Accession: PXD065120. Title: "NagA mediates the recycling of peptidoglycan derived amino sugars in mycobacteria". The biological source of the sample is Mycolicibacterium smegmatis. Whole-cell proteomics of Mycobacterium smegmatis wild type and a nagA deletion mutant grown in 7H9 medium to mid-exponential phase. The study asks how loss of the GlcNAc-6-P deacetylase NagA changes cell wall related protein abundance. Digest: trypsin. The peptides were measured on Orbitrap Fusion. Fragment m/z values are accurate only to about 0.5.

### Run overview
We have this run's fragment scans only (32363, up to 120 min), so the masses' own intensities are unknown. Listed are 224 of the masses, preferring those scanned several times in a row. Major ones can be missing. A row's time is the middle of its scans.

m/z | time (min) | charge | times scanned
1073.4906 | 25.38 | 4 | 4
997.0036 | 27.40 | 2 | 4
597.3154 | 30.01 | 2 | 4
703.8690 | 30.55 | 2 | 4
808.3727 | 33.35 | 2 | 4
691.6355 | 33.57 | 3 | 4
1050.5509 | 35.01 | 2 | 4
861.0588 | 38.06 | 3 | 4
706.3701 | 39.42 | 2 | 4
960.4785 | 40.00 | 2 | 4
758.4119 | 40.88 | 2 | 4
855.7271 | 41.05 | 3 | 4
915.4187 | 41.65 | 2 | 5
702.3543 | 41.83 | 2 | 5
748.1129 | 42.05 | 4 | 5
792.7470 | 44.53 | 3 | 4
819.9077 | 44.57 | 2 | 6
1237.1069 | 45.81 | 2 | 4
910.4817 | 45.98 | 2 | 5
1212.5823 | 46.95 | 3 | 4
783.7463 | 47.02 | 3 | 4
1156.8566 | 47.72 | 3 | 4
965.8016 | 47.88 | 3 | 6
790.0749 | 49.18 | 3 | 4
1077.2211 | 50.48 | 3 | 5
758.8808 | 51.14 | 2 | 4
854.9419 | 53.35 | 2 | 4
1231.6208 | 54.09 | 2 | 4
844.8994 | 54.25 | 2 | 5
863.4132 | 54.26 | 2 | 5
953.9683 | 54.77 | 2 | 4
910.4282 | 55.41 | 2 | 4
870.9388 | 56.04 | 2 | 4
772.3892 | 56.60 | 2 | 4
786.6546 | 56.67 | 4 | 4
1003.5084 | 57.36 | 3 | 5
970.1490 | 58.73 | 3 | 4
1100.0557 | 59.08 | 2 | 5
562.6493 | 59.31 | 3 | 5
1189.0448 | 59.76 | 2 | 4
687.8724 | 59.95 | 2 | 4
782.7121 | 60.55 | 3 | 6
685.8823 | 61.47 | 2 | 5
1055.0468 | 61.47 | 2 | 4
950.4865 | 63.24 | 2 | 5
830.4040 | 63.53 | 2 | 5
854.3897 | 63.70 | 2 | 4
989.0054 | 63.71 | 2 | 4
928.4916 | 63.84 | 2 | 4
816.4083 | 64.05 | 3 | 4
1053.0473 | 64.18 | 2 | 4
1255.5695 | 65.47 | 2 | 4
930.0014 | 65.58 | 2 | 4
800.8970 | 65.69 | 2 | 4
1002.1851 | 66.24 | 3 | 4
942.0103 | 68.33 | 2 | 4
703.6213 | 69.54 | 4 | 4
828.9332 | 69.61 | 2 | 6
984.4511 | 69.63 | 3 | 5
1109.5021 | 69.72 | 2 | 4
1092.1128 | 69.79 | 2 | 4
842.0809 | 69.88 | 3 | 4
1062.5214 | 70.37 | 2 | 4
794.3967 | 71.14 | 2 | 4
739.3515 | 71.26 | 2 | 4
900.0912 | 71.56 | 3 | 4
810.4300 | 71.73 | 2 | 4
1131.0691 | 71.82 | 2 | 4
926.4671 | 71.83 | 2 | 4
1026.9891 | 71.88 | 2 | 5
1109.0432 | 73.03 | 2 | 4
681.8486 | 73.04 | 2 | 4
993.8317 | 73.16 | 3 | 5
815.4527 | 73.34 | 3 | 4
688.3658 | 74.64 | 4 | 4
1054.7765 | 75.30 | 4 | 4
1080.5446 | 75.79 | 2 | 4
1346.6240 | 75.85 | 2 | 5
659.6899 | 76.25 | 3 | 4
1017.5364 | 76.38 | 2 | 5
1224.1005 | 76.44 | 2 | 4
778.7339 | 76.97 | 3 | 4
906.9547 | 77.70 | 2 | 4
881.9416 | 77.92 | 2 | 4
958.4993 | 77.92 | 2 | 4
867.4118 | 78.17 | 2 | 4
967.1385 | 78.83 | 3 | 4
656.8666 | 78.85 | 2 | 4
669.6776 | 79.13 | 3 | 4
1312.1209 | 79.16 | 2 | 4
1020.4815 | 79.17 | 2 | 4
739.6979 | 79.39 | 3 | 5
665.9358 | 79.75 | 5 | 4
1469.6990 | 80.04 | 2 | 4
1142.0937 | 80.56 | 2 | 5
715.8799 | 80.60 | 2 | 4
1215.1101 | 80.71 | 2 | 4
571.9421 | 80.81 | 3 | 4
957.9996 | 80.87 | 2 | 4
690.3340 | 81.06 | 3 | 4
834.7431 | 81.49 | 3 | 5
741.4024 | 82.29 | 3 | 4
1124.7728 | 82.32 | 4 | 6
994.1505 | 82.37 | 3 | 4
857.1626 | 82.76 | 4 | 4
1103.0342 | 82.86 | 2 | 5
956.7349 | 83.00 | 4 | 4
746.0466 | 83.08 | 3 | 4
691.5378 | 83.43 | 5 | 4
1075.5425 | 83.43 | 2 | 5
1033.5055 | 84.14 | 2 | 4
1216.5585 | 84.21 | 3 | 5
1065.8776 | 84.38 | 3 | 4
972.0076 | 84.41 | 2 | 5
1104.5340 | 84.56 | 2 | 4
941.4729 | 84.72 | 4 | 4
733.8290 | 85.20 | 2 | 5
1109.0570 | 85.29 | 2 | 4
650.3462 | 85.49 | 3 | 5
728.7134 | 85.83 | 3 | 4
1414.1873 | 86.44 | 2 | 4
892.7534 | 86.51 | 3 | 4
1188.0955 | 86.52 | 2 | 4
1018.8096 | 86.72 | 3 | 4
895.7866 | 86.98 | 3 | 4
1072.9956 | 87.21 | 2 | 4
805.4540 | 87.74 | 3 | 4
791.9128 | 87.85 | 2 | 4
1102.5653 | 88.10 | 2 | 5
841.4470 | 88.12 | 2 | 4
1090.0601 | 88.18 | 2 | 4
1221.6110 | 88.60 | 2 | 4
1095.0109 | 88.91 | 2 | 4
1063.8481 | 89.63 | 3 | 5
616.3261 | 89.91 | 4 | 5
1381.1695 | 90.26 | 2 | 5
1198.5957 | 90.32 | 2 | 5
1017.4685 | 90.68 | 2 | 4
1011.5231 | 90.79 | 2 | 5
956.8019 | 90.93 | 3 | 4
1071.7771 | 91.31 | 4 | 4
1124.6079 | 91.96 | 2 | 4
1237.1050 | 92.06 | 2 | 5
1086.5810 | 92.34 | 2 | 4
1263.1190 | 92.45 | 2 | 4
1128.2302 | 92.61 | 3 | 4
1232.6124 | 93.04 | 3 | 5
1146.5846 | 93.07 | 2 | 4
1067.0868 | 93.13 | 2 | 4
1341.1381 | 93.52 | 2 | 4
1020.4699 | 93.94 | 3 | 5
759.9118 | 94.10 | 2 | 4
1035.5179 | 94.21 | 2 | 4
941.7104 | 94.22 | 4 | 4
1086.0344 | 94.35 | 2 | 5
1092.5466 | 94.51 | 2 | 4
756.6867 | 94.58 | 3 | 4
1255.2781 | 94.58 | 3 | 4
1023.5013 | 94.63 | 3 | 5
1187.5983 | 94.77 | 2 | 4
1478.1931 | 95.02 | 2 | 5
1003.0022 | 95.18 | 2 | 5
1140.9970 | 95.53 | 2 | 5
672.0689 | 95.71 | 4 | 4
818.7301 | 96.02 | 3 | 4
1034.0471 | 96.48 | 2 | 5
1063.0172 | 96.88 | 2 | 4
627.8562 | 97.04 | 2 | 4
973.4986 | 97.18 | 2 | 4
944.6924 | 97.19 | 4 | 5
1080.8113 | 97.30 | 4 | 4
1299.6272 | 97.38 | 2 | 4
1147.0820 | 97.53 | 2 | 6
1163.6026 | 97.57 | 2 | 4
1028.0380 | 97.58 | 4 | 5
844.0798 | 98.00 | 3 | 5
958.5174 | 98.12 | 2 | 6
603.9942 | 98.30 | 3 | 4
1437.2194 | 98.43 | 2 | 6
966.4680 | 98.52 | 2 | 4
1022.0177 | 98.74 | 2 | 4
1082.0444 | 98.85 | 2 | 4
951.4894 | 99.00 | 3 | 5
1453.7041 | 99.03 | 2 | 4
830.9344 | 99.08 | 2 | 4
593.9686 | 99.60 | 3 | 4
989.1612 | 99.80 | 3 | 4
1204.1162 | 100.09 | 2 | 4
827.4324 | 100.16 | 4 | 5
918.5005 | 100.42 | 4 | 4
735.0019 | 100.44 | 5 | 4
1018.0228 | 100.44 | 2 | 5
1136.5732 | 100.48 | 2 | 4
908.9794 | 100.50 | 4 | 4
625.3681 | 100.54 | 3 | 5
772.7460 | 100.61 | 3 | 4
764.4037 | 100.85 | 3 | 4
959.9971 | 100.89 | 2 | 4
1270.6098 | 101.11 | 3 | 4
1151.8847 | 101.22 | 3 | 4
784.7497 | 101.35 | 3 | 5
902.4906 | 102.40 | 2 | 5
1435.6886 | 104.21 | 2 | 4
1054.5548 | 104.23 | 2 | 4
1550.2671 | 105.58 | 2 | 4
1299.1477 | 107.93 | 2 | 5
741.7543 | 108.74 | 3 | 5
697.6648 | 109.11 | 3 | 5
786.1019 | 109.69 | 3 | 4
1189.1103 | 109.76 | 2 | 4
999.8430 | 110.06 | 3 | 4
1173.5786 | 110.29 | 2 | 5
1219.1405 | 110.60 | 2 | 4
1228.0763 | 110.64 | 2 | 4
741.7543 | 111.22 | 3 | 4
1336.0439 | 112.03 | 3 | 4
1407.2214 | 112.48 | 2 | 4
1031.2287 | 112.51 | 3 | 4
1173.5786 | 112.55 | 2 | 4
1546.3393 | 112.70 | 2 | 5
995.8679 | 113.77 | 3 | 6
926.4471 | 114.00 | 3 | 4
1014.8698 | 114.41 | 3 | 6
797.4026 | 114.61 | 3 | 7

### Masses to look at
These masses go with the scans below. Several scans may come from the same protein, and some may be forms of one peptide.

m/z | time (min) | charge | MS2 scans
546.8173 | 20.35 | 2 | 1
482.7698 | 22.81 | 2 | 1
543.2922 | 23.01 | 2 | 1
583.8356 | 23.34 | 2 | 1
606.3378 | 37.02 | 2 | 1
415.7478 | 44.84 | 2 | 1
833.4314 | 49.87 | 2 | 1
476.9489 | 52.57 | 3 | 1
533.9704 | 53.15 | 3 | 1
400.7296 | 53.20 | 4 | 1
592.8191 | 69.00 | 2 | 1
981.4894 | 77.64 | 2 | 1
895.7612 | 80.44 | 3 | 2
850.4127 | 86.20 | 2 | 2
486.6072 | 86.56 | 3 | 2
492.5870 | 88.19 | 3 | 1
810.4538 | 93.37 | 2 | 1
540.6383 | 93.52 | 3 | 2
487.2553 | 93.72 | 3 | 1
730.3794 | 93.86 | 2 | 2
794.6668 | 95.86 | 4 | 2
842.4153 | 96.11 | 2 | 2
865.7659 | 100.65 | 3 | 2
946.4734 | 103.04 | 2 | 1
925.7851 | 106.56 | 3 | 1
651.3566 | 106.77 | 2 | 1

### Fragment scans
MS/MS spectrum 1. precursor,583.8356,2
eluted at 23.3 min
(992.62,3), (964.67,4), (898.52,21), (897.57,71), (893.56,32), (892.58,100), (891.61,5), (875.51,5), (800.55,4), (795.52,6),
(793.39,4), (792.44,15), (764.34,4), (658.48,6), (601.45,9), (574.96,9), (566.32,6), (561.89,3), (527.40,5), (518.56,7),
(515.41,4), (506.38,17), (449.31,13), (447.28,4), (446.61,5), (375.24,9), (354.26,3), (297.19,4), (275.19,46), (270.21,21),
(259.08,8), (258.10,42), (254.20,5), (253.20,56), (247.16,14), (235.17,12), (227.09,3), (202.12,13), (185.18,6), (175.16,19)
Candidate: IRPGAAPEVTR
Conf.: 0.99
Source protein: asparagine synthase (glutamine-hydrolyzing) (asnB, A0R058)
Peak assignments:
  175.16 y1
  375.24 y3
  601.45 y5
  800.55 y8
  897.57 y9
  449.31 y9++
  527.40 y10++
  270.21 b2
  566.32 b6
  792.44 b8
  891.61 b9
  992.62 b10
  253.20 b2-NH3
  964.67 a10
  574.96 precursor-H2O++
  793.39 b8 13C
  898.52 y9 13C

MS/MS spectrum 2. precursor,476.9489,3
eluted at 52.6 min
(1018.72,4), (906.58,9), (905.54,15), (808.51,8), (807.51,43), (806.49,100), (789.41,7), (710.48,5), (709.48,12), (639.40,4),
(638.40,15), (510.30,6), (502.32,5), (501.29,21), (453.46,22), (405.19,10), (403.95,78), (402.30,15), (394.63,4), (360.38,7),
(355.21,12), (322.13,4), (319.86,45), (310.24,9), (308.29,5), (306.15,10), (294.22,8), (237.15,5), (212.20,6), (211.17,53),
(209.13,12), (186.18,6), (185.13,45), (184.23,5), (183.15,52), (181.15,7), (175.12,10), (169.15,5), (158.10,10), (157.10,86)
Candidate: ALEPIVPAHVLNR
Conf.: 0.99
Source protein: asparagine synthase (glutamine-hydrolyzing) (asnB, A0R058)
Peak assignments:
  175.12 y1
  402.30 y3
  501.29 y4
  638.40 y5
  319.86 y5++
  709.48 y6
  355.21 y6++
  237.15 y6+++
  806.49 y7
  403.95 y7++
  905.54 y8
  453.46 y8++
  1018.72 y9
  510.30 y9++
  185.13 b2
  789.41 y7-NH3
  157.10 y1-H2O or a2
  502.32 y4 13C
  639.40 y5 13C
  710.48 y6 13C
  807.51 y7 13C
  906.58 y8 13C

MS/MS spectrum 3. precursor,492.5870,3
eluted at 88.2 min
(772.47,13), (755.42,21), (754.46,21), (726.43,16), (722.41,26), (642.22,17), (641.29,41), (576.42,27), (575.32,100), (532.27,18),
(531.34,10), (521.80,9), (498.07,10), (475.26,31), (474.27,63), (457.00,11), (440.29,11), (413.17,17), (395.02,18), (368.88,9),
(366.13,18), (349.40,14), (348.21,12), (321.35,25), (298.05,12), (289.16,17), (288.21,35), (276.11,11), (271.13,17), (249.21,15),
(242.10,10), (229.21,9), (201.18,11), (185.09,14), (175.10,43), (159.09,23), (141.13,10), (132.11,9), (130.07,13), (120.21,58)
Candidate: M[Oxidation]QHIDLFTWLR
Conf.: 0.99
Source protein: asparagine synthase (glutamine-hydrolyzing) (asnB, A0R058)
Peak assignments:
  175.10 y1
  288.21 y2
  474.27 y3
  575.32 y4
  722.41 y5
  532.27 y8++
  276.11 b2
  413.17 b3
  641.29 b5
  321.35 b5++
  754.46 b6
  368.88 b6-H2O++
  120.21 imm. F
  159.09 imm. W
  576.42 y4 13C
  642.22 b5 13C

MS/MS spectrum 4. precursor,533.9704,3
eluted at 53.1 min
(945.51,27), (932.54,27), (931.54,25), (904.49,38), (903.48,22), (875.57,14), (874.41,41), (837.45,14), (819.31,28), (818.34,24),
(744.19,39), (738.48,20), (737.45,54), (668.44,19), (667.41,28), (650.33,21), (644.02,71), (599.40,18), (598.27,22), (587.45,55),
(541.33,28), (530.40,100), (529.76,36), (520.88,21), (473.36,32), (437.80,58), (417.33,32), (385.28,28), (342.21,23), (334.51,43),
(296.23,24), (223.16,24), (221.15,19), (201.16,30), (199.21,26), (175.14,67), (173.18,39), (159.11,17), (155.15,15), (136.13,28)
Candidate: LSIIDIAHSHQPLR
Conf.: 0.99
Source protein: asparagine synthase (glutamine-hydrolyzing) (asnB, A0R058)
Peak assignments:
  175.14 y1
  385.28 y3
  650.33 y5
  737.45 y6
  874.41 y7
  437.80 y7++
  945.51 y8
  473.36 y8++
  529.76 y9++
  587.45 y10++
  644.02 y11++
  744.19 y13++
  201.16 b2
  520.88 y9-H2O++
  296.23 b3-H2O
  932.54 b9-H2O
  173.18 a2
  738.48 y6 13C
  875.57 y7 13C

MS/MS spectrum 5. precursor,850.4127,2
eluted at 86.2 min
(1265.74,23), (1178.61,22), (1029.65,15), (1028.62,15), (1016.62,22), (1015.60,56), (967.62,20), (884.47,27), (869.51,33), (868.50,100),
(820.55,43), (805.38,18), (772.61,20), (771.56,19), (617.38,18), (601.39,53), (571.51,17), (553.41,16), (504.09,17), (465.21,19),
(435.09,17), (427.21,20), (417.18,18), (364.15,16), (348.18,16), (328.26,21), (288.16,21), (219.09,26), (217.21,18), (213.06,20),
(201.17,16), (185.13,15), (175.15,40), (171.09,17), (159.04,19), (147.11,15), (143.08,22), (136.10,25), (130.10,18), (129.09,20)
Candidate: SEM[Oxidation]ASYFPAVPMVVR
Conf.: 0.99
Source protein: N-acetyltransferase domain-containing protein (MSMEG_6565, A0R6I9)
Peak assignments:
  175.15 y1
  601.39 y5
  771.56 y7
  868.50 y8
  1015.60 y9
  1178.61 y10
  1265.74 y11
  217.21 b2
  364.15 b3
  435.09 b4
  417.18 b4-H2O
  136.10 imm. Y
  869.51 y8 13C
  1016.62 y9 13C

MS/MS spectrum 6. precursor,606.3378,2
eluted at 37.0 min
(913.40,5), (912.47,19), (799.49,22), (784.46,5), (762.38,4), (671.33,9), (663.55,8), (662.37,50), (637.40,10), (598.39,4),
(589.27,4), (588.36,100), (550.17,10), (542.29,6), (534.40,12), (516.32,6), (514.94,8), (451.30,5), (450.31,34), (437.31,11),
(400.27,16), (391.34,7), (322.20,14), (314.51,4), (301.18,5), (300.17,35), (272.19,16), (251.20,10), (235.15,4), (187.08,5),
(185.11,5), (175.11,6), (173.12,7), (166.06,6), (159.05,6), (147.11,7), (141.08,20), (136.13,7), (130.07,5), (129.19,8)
Candidate: IWIHPDFRK
Conf.: 0.99
Source protein: N-acetyltransferase domain-containing protein (MSMEG_6565, A0R6I9)
Peak assignments:
  147.11 y1
  450.31 y3
  662.37 y5
  799.49 y6
  400.27 y6++
  912.47 y7
  300.17 b2
  762.38 b6
  129.19 y1-H2O
  272.19 a2
  550.17 b4 or y8++
  159.05 imm. W
  451.30 y3 13C
  663.55 y5 13C
  913.40 y7 13C

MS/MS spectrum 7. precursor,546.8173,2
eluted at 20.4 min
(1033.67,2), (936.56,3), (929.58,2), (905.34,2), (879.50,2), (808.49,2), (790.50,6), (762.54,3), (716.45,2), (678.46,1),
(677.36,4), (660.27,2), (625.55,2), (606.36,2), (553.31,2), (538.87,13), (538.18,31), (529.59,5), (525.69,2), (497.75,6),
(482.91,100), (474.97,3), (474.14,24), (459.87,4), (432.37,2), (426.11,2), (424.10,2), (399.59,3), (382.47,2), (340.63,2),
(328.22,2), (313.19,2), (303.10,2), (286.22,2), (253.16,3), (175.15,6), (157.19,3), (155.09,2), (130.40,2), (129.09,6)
Candidate: RGYGTAALRK
Conf.: 0.99
Source protein: N-acetyltransferase domain-containing protein (MSMEG_6565, A0R6I9)
Peak assignments:
  879.50 y8
  936.56 y9
  606.36 b6
  677.36 b7
  790.50 b8
  474.14 b9++
  459.87 y9-H2O++
  929.58 b9-NH3
  762.54 a8
  538.18 precursor-H2O++
  678.46 b7 13C

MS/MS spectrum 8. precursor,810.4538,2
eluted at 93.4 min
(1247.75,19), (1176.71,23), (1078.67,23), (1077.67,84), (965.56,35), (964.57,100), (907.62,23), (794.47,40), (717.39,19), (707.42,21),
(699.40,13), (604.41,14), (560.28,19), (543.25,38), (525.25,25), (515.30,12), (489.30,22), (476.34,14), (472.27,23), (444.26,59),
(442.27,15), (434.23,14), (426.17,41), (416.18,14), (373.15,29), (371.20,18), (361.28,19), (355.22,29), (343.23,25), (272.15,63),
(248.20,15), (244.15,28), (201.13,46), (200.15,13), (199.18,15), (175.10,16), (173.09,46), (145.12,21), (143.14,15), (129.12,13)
Candidate: TAAEAVIGLSFAQITK
Conf.: 0.99
Source protein: N-acetyltransferase domain-containing protein (MSMEG_6565, A0R6I9)
Peak assignments:
  248.20 y2
  361.28 y3
  489.30 y4
  560.28 y5
  707.42 y6
  794.47 y7
  907.62 y8
  964.57 y9
  1077.67 y10
  1176.71 y11
  1247.75 y12
  173.09 b2
  244.15 b3
  373.15 b4
  444.26 b5
  543.25 b6
  129.12 y1-H2O
  343.23 y3-H2O
  472.27 y4-NH3
  355.22 b4-H2O
  426.17 b5-H2O
  525.25 b6-H2O
  145.12 a2
  416.18 a5
  515.30 a6
  965.56 y9 13C
  1078.67 y10 13C

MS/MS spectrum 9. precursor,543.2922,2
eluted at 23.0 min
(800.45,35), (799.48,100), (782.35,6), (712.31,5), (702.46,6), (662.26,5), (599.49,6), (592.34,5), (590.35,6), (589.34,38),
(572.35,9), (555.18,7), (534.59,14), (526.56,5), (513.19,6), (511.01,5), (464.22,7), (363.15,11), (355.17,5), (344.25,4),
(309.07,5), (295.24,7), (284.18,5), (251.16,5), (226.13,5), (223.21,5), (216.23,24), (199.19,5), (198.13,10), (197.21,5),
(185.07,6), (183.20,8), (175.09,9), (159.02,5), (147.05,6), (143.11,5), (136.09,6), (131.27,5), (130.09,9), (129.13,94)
Candidate: ASKPLPEGMR
Conf.: 0.99
Source protein: asparagine synthase (glutamine-hydrolyzing) (asnB, A0R058)
Peak assignments:
  175.09 y1
  363.15 y3
  589.34 y5
  295.24 y5++
  702.46 y6
  799.48 y7
  159.02 b2
  572.35 y5-NH3
  782.35 y7-NH3
  534.59 precursor-H2O++
  590.35 y5 13C
  800.45 y7 13C

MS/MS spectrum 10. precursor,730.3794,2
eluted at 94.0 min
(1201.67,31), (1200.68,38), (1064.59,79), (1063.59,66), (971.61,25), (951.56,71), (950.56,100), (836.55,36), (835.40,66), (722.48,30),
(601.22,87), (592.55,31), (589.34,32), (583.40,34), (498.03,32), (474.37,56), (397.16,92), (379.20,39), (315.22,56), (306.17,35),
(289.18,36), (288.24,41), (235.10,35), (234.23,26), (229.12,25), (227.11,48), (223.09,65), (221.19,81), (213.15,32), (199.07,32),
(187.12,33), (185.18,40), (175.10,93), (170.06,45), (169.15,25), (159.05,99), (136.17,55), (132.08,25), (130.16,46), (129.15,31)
Compared with scan 3, the neutral mass is about 15.99 Da lighter. The peaks in common include scan 3's y1, y2, y3 and y5. Moved by the same mass: scan 3's b3 to 397.16.
Candidate: MQHIDLFTWLR
Conf.: 0.99
Source protein: asparagine synthase (glutamine-hydrolyzing) (asnB, A0R058)
Peak assignments:
  175.10 y1
  288.24 y2
  474.37 y3
  722.48 y5
  835.40 y6
  950.56 y7
  1063.59 y8
  1200.68 y9
  397.16 b3
  379.20 b3-H2O
  159.05 imm. W
  836.55 y6 13C
  951.56 y7 13C
  1201.67 y9 13C

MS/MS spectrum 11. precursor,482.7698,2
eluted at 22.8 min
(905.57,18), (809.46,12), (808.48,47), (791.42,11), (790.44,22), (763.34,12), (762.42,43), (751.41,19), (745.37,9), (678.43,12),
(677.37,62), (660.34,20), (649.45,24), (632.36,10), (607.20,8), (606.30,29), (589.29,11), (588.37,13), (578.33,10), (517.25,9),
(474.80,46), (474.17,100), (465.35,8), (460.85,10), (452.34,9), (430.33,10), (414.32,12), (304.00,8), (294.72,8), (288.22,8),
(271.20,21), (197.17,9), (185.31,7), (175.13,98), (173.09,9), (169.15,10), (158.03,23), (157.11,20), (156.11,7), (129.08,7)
Relative to scan 7, the neutral mass is about 128.10 Da lighter. Shared peaks include that scan's b6, b7 and b8. Moved by the same mass: that scan's y8 to 751.41 (y7 here), y9 to 808.48 (y8 here).
Candidate: RGYGTAALR
Conf.: 0.99
Source protein: N-acetyltransferase domain-containing protein (MSMEG_6565, A0R6I9)
Peak assignments:
  175.13 y1
  288.22 y2
  430.33 y4
  588.37 y6
  751.41 y7
  808.48 y8
  606.30 b6
  677.37 b7
  790.44 b8
  157.11 y1-H2O
  158.03 y1-NH3
  271.20 y2-NH3
  197.17 b2-NH3
  517.25 b5-H2O
  660.34 b7-NH3
  129.08 a1
  578.33 a6
  762.42 a8
  474.17 precursor-H2O++
  607.20 b6 13C
  678.43 b7 13C
  809.46 y8 13C

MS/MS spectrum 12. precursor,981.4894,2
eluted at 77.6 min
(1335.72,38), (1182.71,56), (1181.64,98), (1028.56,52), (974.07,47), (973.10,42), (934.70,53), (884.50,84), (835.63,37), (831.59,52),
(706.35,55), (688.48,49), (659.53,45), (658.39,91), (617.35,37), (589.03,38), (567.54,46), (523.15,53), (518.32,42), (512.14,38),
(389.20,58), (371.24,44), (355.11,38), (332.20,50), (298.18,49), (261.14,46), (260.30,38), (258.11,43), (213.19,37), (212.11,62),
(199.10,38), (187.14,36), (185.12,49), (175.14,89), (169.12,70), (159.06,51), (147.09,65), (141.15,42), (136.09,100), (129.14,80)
Candidate: RVDAEEAAWFVAVEGGQK
Conf.: 0.90
Source protein: N-acetyltransferase domain-containing protein (MSMEG_6565, A0R6I9)
Peak assignments:
  147.09 y1
  332.20 y3
  389.20 y4
  518.32 y5
  617.35 y6
  688.48 y7
  934.70 y9
  371.24 b3
  1028.56 b9
  129.14 a1 or y1-H2O
  159.06 imm. W

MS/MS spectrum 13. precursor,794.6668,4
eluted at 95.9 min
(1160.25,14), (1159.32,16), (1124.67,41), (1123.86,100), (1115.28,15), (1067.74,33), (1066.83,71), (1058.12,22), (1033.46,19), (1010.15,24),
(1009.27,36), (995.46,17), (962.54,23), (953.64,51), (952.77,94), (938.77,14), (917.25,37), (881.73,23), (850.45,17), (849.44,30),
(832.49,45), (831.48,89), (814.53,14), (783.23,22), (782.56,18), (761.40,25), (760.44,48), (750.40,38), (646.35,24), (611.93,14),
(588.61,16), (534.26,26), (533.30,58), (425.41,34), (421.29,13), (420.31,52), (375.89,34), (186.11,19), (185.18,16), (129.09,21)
Candidate: RHEVLDVIVDAEDRNAAIDNVANLLGTSR
Conf.: 0.99
Source protein: N-acetyltransferase domain-containing protein (MSMEG_6565, A0R6I9)
Peak assignments:
  420.31 y4
  533.30 y5
  646.35 y6
  760.44 y7
  831.48 y8
  750.40 b6
  375.89 b6++
  849.44 b7
  425.41 b7++
  962.54 b8
  881.73 b15++
  917.25 b16++
  611.93 b16+++
  952.77 b17++
  1009.27 b18++
  1066.83 b19++
  1123.86 b20++
  782.56 b21+++
  938.77 b26+++
  814.53 y8-NH3
  129.09 a1
  421.29 y4 13C
  534.26 y5 13C
  761.40 y7 13C
  832.49 y8 13C
  850.45 b7 13C

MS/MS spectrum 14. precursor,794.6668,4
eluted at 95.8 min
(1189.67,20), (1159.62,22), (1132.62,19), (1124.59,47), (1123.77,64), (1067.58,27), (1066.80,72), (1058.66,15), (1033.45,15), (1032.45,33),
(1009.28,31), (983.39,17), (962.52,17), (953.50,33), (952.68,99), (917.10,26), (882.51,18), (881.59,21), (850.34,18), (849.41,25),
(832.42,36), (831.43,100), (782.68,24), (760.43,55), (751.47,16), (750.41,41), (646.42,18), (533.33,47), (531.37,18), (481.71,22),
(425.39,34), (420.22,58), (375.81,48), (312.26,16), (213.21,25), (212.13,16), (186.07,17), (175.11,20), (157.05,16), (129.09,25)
Same precursor as scan 13 and at about the same time. The peaks in common include that scan's b19++, b20++, b21+++, y4, y5, y6, y7 and y8.
Candidate: RHEVLDVIVDAEDRNAAIDNVANLLGTSR
Conf.: 0.99
Source protein: N-acetyltransferase domain-containing protein (MSMEG_6565, A0R6I9)
Peak assignments:
  175.11 y1
  420.22 y4
  533.33 y5
  646.42 y6
  760.43 y7
  831.43 y8
  1159.62 y11
  212.13 b3++
  750.41 b6
  375.81 b6++
  849.41 b7
  425.39 b7++
  962.52 b8
  481.71 b8++
  531.37 b9++
  881.59 b15++
  917.10 b16++
  952.68 b17++
  1009.28 b18++
  1066.80 b19++
  1123.77 b20++
  782.68 b21+++
  157.05 y1-H2O
  129.09 a1
  751.47 b6 13C
  832.42 y8 13C

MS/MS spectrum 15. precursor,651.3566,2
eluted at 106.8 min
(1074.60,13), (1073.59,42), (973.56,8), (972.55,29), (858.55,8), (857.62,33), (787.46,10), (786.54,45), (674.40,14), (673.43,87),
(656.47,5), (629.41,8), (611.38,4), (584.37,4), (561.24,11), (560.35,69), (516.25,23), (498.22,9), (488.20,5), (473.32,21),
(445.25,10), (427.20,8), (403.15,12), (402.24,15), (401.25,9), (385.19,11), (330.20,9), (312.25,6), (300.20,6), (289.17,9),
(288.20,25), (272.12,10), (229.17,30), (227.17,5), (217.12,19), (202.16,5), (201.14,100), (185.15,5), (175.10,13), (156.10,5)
Candidate: DITDALLSALNR
Conf.: 0.99
Source protein: N-acetyltransferase domain-containing protein (MSMEG_6565, A0R6I9)
Peak assignments:
  175.10 y1
  289.17 y2
  402.24 y3
  473.32 y4
  560.35 y5
  673.43 y6
  786.54 y7
  857.62 y8
  972.55 y9
  1073.59 y10
  229.17 b2
  330.20 b3
  445.25 b4
  516.25 b5
  629.41 b6
  272.12 y2-NH3
  656.47 y6-NH3
  312.25 b3-H2O
  427.20 b4-H2O
  498.22 b5-H2O
  611.38 b6-H2O
  201.14 a2
  488.20 a5
  561.24 y5 13C
  674.40 y6 13C
  787.46 y7 13C
  858.55 y8 13C
  973.56 y9 13C
  1074.60 y10 13C

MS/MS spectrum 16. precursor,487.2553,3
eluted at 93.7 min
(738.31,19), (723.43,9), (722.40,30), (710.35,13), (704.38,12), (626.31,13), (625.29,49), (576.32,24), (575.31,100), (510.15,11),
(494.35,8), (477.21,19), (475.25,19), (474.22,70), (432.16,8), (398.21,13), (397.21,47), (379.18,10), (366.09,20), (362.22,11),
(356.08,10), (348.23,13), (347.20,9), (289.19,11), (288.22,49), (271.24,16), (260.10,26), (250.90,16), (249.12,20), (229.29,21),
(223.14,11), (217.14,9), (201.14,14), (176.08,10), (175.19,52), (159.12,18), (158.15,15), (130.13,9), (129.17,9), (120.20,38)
The same neutral mass as scan 10, at another charge and at about the same time. The peaks in common include scan 10's b3, y1, y2, y3 and y5.
Candidate: MQHIDLFTWLR
Conf.: 0.99
Source protein: asparagine synthase (glutamine-hydrolyzing) (asnB, A0R058)
Peak assignments:
  175.19 y1
  288.22 y2
  474.22 y3
  575.31 y4
  722.40 y5
  260.10 b2
  397.21 b3
  625.29 b5
  738.31 b6
  379.18 b3-H2O
  120.20 imm. F
  159.12 imm. W
  398.21 b3 13C
  475.25 y3 13C
  576.32 y4 13C
  626.31 b5 13C
  723.43 y5 13C

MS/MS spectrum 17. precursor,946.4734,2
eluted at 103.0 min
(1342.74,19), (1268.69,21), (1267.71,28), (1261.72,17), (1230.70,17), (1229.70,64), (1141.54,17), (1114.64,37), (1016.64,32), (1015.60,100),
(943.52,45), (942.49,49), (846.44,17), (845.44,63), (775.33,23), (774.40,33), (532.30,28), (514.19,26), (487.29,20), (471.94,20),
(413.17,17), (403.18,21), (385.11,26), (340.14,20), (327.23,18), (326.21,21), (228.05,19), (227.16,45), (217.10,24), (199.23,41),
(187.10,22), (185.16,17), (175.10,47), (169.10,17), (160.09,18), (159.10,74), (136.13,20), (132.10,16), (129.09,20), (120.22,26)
Candidate: EGFSEIDVAVASAEAIGAR
Conf.: 0.99
Source protein: asparagine synthase (glutamine-hydrolyzing) (asnB, A0R058)
Peak assignments:
  175.10 y1
  487.29 y5
  774.40 y8
  845.44 y9
  1015.60 y11
  1114.64 y12
  1229.70 y13
  1342.74 y14
  187.10 b2
  169.10 b2-H2O
  403.18 b4-H2O
  532.30 b5-H2O
  159.10 a2
  120.22 imm. F
  846.44 y9 13C
  1016.64 y11 13C
  1230.70 y13 13C

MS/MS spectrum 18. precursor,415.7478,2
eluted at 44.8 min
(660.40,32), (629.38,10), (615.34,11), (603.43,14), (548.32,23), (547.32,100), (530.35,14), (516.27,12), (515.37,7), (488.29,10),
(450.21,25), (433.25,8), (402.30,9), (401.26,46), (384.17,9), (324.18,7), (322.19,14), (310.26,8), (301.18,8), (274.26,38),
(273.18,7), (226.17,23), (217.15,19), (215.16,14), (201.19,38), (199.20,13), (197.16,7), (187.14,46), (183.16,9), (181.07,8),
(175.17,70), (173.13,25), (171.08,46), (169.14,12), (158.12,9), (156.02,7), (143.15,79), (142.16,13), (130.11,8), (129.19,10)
Candidate: AVLPQFR
Conf.: 0.99
Source protein: asparagine synthase (glutamine-hydrolyzing) (asnB, A0R058)
Peak assignments:
  175.17 y1
  322.19 y2
  450.21 y3
  547.32 y4
  274.26 y4++
  660.40 y5
  171.08 b2
  158.12 y1-NH3
  433.25 y3-NH3
  143.15 a2
  548.32 y4 13C

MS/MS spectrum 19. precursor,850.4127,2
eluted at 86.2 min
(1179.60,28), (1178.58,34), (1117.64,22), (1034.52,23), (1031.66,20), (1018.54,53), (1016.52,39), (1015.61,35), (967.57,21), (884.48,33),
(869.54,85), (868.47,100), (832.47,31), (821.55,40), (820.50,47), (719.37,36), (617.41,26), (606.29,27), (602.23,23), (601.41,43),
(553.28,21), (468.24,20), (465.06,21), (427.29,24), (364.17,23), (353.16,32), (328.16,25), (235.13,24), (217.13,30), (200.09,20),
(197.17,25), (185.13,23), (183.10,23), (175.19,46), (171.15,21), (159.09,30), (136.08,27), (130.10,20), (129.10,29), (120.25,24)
The same precursor as scan 5 and at about the same time. The peaks in common include that scan's b2, b3, y1, y5, y8, y9 and y10.
Candidate: SEM[Oxidation]ASYFPAVPMVVR
Conf.: 0.99
Source protein: N-acetyltransferase domain-containing protein (MSMEG_6565, A0R6I9)
Peak assignments:
  175.19 y1
  601.41 y5
  868.47 y8
  1015.61 y9
  1178.58 y10
  217.13 b2
  364.17 b3
  832.47 b7
  200.09 b2-NH3
  120.25 imm. F
  136.08 imm. Y
  1179.60 y10 13C

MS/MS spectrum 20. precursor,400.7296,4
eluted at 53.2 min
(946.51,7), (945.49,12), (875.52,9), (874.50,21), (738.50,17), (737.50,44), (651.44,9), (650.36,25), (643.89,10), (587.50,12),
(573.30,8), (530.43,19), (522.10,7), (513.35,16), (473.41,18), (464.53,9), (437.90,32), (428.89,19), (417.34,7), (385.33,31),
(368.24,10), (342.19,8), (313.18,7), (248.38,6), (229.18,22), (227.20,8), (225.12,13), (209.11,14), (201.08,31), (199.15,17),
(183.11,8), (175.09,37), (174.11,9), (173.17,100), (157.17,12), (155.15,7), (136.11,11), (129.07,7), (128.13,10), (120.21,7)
The same neutral mass as scan 4, in a different charge state and at about the same time. Shared peaks include that scan's y5, y6, y7, y7++, y8, y8++, y10++ and y11++.
Candidate: LSIIDIAHSHQPLR
Conf.: 0.99
Source protein: asparagine synthase (glutamine-hydrolyzing) (asnB, A0R058)
Peak assignments:
  175.09 y1
  385.33 y3
  513.35 y4
  650.36 y5
  737.50 y6
  874.50 y7
  437.90 y7++
  945.49 y8
  473.41 y8++
  587.50 y10++
  643.89 y11++
  201.08 b2
  157.17 y1-H2O
  368.24 y3-NH3
  183.11 b2-H2O
  173.17 a2
  651.44 y5 13C
  738.50 y6 13C
  875.52 y7 13C
  946.51 y8 13C

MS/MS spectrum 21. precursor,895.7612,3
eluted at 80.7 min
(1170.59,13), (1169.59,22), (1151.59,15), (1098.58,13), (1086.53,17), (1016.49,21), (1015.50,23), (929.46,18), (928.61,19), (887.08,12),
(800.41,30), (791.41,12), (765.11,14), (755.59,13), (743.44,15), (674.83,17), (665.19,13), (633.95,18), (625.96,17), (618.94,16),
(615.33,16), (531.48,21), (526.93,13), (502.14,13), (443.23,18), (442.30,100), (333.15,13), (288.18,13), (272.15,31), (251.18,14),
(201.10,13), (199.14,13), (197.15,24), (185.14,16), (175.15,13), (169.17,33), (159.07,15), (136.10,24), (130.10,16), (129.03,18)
Candidate: QEWTHTDVTAPVYAASQGWDPVAR
Conf.: 0.99
Source protein: asparagine synthase (glutamine-hydrolyzing) (asnB, A0R058)
Peak assignments:
  175.15 y1
  442.30 y4
  743.44 y6
  800.41 y7
  928.61 y8
  1015.50 y9
  1086.53 y10
  1098.58 b9
  1169.59 b10
  633.95 b11++
  765.11 b13++
  665.19 b5-NH3
  1151.59 b10-H2O
  791.41 b14-H2O++
  136.10 imm. Y
  159.07 imm. W
  443.23 y4 13C
  1170.59 b10 13C

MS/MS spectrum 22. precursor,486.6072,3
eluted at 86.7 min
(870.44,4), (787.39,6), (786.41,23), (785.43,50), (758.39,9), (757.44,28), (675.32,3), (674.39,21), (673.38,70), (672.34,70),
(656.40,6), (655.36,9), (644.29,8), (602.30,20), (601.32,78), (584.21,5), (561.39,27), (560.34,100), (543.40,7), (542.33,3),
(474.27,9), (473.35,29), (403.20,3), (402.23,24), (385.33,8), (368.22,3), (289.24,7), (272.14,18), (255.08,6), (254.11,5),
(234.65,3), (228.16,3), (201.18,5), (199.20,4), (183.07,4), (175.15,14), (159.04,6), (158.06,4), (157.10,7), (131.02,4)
Compared with scan 15, this peptide measures about 156.10 Da heavier. The peaks in common include that scan's y1, y2, y3, y4 and y5. Shifted by that mass: that scan's b4 to 601.32 (b5 here), b5 to 672.34 (b6 here), b6 to 785.43 (b7 here).
Candidate: RDITDALLSALNR
Conf.: 0.99
Source protein: N-acetyltransferase domain-containing protein (MSMEG_6565, A0R6I9)
Peak assignments:
  175.15 y1
  289.24 y2
  402.23 y3
  473.35 y4
  560.34 y5
  272.14 b2
  601.32 b5
  672.34 b6
  785.43 b7
  157.10 y1-H2O
  542.33 y5-H2O
  543.40 y5-NH3
  254.11 b2-H2O
  255.08 b2-NH3
  368.22 b3-NH3
  584.21 b5-NH3
  757.44 a7
  655.36 y6-H2O or b6-NH3
  403.20 y3 13C
  474.27 y4 13C
  561.39 y5 13C
  602.30 b5 13C

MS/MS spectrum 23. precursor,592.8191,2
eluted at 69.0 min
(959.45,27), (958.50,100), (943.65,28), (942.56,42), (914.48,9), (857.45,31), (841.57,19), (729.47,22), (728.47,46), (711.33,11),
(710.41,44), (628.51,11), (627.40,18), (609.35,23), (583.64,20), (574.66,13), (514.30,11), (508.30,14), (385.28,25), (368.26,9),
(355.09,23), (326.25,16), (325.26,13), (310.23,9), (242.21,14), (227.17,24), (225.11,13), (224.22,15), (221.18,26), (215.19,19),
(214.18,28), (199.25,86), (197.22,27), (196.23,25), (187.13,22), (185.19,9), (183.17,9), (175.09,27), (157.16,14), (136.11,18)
Candidate: LITFTTGFER
Conf.: 0.99
Source protein: asparagine synthase (glutamine-hydrolyzing) (asnB, A0R058)
Peak assignments:
  175.09 y1
  508.30 y4
  609.35 y5
  710.41 y6
  857.45 y7
  958.50 y8
  227.17 b2
  157.16 y1-H2O
  310.23 b3-H2O
  199.25 a2
  711.33 y6 13C
  959.45 y8 13C

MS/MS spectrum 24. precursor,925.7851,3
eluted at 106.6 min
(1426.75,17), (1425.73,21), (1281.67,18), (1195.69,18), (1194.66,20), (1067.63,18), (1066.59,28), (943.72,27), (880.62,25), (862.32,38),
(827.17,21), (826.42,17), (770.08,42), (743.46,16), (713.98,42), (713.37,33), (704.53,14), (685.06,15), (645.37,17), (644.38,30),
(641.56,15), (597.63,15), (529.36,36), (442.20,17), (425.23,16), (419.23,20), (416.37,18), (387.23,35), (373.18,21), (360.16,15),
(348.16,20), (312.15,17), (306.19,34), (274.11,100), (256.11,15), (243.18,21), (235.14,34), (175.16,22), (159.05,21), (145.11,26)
Candidate: SGELMDWAYALIGSSGAGEHVDLAAVR
Conf.: 0.95
Source protein: asparagine synthase (glutamine-hydrolyzing) (asnB, A0R058)
Peak assignments:
  175.16 y1
  416.37 y4
  529.36 y5
  644.38 y6
  743.46 y7
  880.62 y8
  1066.59 y10
  1194.66 y12
  1281.67 y13
  641.56 y13++
  685.06 y14++
  1425.73 y15
  713.37 y15++
  770.08 y16++
  826.42 y17++
  862.32 y18++
  943.72 y19++
  145.11 b2
  274.11 b3
  387.23 b4
  256.11 b3-H2O or y2-H2O
  704.53 b13++ or y15-H2O++
  159.05 imm. W
  1067.63 y10 13C
  1195.69 y12 13C
  1426.75 y15 13C

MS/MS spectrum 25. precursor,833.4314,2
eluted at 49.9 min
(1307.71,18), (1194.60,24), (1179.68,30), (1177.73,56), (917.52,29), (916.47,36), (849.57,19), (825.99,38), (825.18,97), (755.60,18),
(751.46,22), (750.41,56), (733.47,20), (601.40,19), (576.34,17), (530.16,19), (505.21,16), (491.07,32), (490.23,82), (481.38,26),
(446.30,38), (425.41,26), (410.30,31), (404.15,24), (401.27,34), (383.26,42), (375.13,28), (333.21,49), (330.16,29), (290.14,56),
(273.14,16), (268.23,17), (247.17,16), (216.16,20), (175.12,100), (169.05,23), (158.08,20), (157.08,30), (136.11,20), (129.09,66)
Against scan 13, the neutral mass is about 1509.79 Da lighter. The peaks in common include scan 13's b6, b7 and b7++.
Candidate: RHEVLDVIVDAEDR
Conf.: 0.99
Source protein: N-acetyltransferase domain-containing protein (MSMEG_6565, A0R6I9)
Peak assignments:
  175.12 y1
  290.14 y2
  490.23 y4
  916.47 y8
  755.60 y13++
  750.41 b6
  849.57 b7
  425.41 b7++
  157.08 y1-H2O
  273.14 y2-NH3
  505.21 b4-NH3
  733.47 b6-NH3
  129.09 a1
  491.07 y4 13C
  751.46 b6 13C

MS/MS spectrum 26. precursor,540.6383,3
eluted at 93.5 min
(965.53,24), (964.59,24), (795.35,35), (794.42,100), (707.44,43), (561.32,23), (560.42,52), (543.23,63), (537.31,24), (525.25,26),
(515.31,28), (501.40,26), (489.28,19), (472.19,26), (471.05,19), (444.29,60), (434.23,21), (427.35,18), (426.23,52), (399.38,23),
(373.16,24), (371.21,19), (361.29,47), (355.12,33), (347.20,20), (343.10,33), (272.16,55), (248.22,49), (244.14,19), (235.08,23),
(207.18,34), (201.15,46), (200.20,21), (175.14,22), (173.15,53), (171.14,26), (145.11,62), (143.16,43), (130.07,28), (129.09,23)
Same neutral mass as scan 8, at another charge and at about the same time. Recurring here: scan 8's b6, y2, y3, y4, y5, y6, y7 and y9.
Candidate: TAAEAVIGLSFAQITK
Conf.: 0.99
Source protein: N-acetyltransferase domain-containing protein (MSMEG_6565, A0R6I9)
Peak assignments:
  248.22 y2
  361.29 y3
  489.28 y4
  560.42 y5
  707.44 y6
  794.42 y7
  964.59 y9
  173.15 b2
  244.14 b3
  373.16 b4
  444.29 b5
  543.23 b6
  129.09 y1-H2O
  130.07 y1-NH3
  426.23 b5-H2O
  525.25 b6-H2O
  145.11 a2
  515.31 a6
  427.35 b5-H2O 13C
  561.32 y5 13C
  795.35 y7 13C

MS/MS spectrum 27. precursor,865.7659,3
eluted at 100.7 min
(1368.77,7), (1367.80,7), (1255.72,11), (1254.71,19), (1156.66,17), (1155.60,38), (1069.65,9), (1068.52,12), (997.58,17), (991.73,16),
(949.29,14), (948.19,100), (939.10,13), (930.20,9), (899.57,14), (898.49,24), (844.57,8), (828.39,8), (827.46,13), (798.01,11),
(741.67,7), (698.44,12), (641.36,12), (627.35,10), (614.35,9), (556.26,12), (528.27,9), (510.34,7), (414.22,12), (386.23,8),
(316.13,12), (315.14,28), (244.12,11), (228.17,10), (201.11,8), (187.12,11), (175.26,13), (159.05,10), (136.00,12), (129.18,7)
Candidate: ADQVEASPGTGSQLVSAVAEAAHLMR
Conf.: 0.99
Source protein: asparagine synthase (glutamine-hydrolyzing) (asnB, A0R058)
Peak assignments:
  175.26 y1
  556.26 y4
  627.35 y5
  698.44 y6
  827.46 y7
  898.49 y8
  997.58 y9
  1068.52 y10
  1155.60 y11
  1254.71 y12
  1367.80 y13
  528.27 y15+++
  948.19 y19++
  991.73 y20++
  187.12 b2
  315.14 b3
  414.22 b4
  614.35 b6
  201.11 y3-H2O++
  939.10 y19-H2O++
  159.05 a2
  386.23 a4
  828.39 y7 13C
  1069.65 y10 13C
  1156.66 y11 13C
  1255.72 y12 13C
  1368.77 y13 13C

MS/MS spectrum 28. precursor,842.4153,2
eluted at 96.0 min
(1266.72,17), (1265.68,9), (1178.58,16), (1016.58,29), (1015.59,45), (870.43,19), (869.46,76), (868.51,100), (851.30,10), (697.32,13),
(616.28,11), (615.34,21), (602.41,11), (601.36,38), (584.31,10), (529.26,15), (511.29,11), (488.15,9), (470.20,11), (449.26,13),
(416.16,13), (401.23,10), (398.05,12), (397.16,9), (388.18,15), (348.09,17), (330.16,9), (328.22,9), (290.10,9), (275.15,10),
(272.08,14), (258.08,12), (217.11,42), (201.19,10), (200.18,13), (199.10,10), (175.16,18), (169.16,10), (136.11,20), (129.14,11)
Against scan 5, this peptide measures about 15.99 Da lighter. Recurring here: that scan's b2, y1, y5, y8, y9, y10 and y11. Shifted by that mass: scan 5's b3 to 348.09.
Candidate: SEMASYFPAVPMVVR
Conf.: 0.99
Source protein: N-acetyltransferase domain-containing protein (MSMEG_6565, A0R6I9)
Peak assignments:
  175.16 y1
  601.36 y5
  868.51 y8
  1015.59 y9
  1178.58 y10
  1265.68 y11
  217.11 b2
  348.09 b3
  584.31 y5-NH3
  199.10 b2-H2O
  330.16 b3-H2O
  401.23 b4-H2O
  488.15 b5-H2O
  136.11 imm. Y
  602.41 y5 13C
  1016.58 y9 13C

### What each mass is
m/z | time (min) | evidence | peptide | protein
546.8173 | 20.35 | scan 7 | RGYGTAALRK | N-acetyltransferase domain-containing protein (A0R6I9)
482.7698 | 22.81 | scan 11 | RGYGTAALR | N-acetyltransferase domain-containing protein (A0R6I9)
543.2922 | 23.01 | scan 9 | ASKPLPEGMR | asnB
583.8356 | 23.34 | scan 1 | IRPGAAPEVTR | asnB
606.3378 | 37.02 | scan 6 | IWIHPDFRK | N-acetyltransferase domain-containing protein (A0R6I9)
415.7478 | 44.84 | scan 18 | AVLPQFR | asnB
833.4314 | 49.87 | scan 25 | RHEVLDVIVDAEDR | N-acetyltransferase domain-containing protein (A0R6I9)
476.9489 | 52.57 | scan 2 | ALEPIVPAHVLNR | asnB
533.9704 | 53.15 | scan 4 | LSIIDIAHSHQPLR | asnB
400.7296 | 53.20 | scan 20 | LSIIDIAHSHQPLR | asnB
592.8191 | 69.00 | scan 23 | LITFTTGFER | asnB
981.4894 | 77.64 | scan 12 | RVDAEEAAWFVAVEGGQK | N-acetyltransferase domain-containing protein (A0R6I9)
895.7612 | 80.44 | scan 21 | QEWTHTDVTAPVYAASQGWDPVAR | asnB
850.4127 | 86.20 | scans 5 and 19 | SEM[Oxidation]ASYFPAVPMVVR | N-acetyltransferase domain-containing protein (A0R6I9)
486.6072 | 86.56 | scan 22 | RDITDALLSALNR | N-acetyltransferase domain-containing protein (A0R6I9)
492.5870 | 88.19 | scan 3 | M[Oxidation]QHIDLFTWLR | asnB
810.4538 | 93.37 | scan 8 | TAAEAVIGLSFAQITK | N-acetyltransferase domain-containing protein (A0R6I9)
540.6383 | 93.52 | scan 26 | TAAEAVIGLSFAQITK | N-acetyltransferase domain-containing protein (A0R6I9)
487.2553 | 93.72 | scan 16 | MQHIDLFTWLR | asnB
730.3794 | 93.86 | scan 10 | MQHIDLFTWLR | asnB
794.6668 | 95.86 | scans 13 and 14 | RHEVLDVIVDAEDRNAAIDNVANLLGTSR | N-acetyltransferase domain-containing protein (A0R6I9)
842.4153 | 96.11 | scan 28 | SEMASYFPAVPMVVR | N-acetyltransferase domain-containing protein (A0R6I9)
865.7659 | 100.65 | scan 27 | ADQVEASPGTGSQLVSAVAEAAHLMR | asnB
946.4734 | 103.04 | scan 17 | EGFSEIDVAVASAEAIGAR | asnB
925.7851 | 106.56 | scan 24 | SGELMDWAYALIGSSGAGEHVDLAAVR | asnB
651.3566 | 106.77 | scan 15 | DITDALLSALNR | N-acetyltransferase domain-containing protein (A0R6I9)

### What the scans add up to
- Scans 1, 2, 3, 4, 9, 10, 16, 17, 18, 20, 21, 23, 24 and 27: 11 peptides of asparagine synthase (glutamine-hydrolyzing) (asnB, A0R058). These scans cover residues 14-39, 68-81, 235-245, 310-338, 425-434, 464-505, 557-569 and 584-610 of its 658 residues.
- Scans 5, 6, 7, 8, 11, 12, 13, 14, 15, 19, 22, 25, 26 and 28: 10 peptides of N-acetyltransferase domain-containing protein (MSMEG_6565, A0R6I9). These scans cover residues 18-75, 152-169, 186-204 and 207-221 of its 229 residues.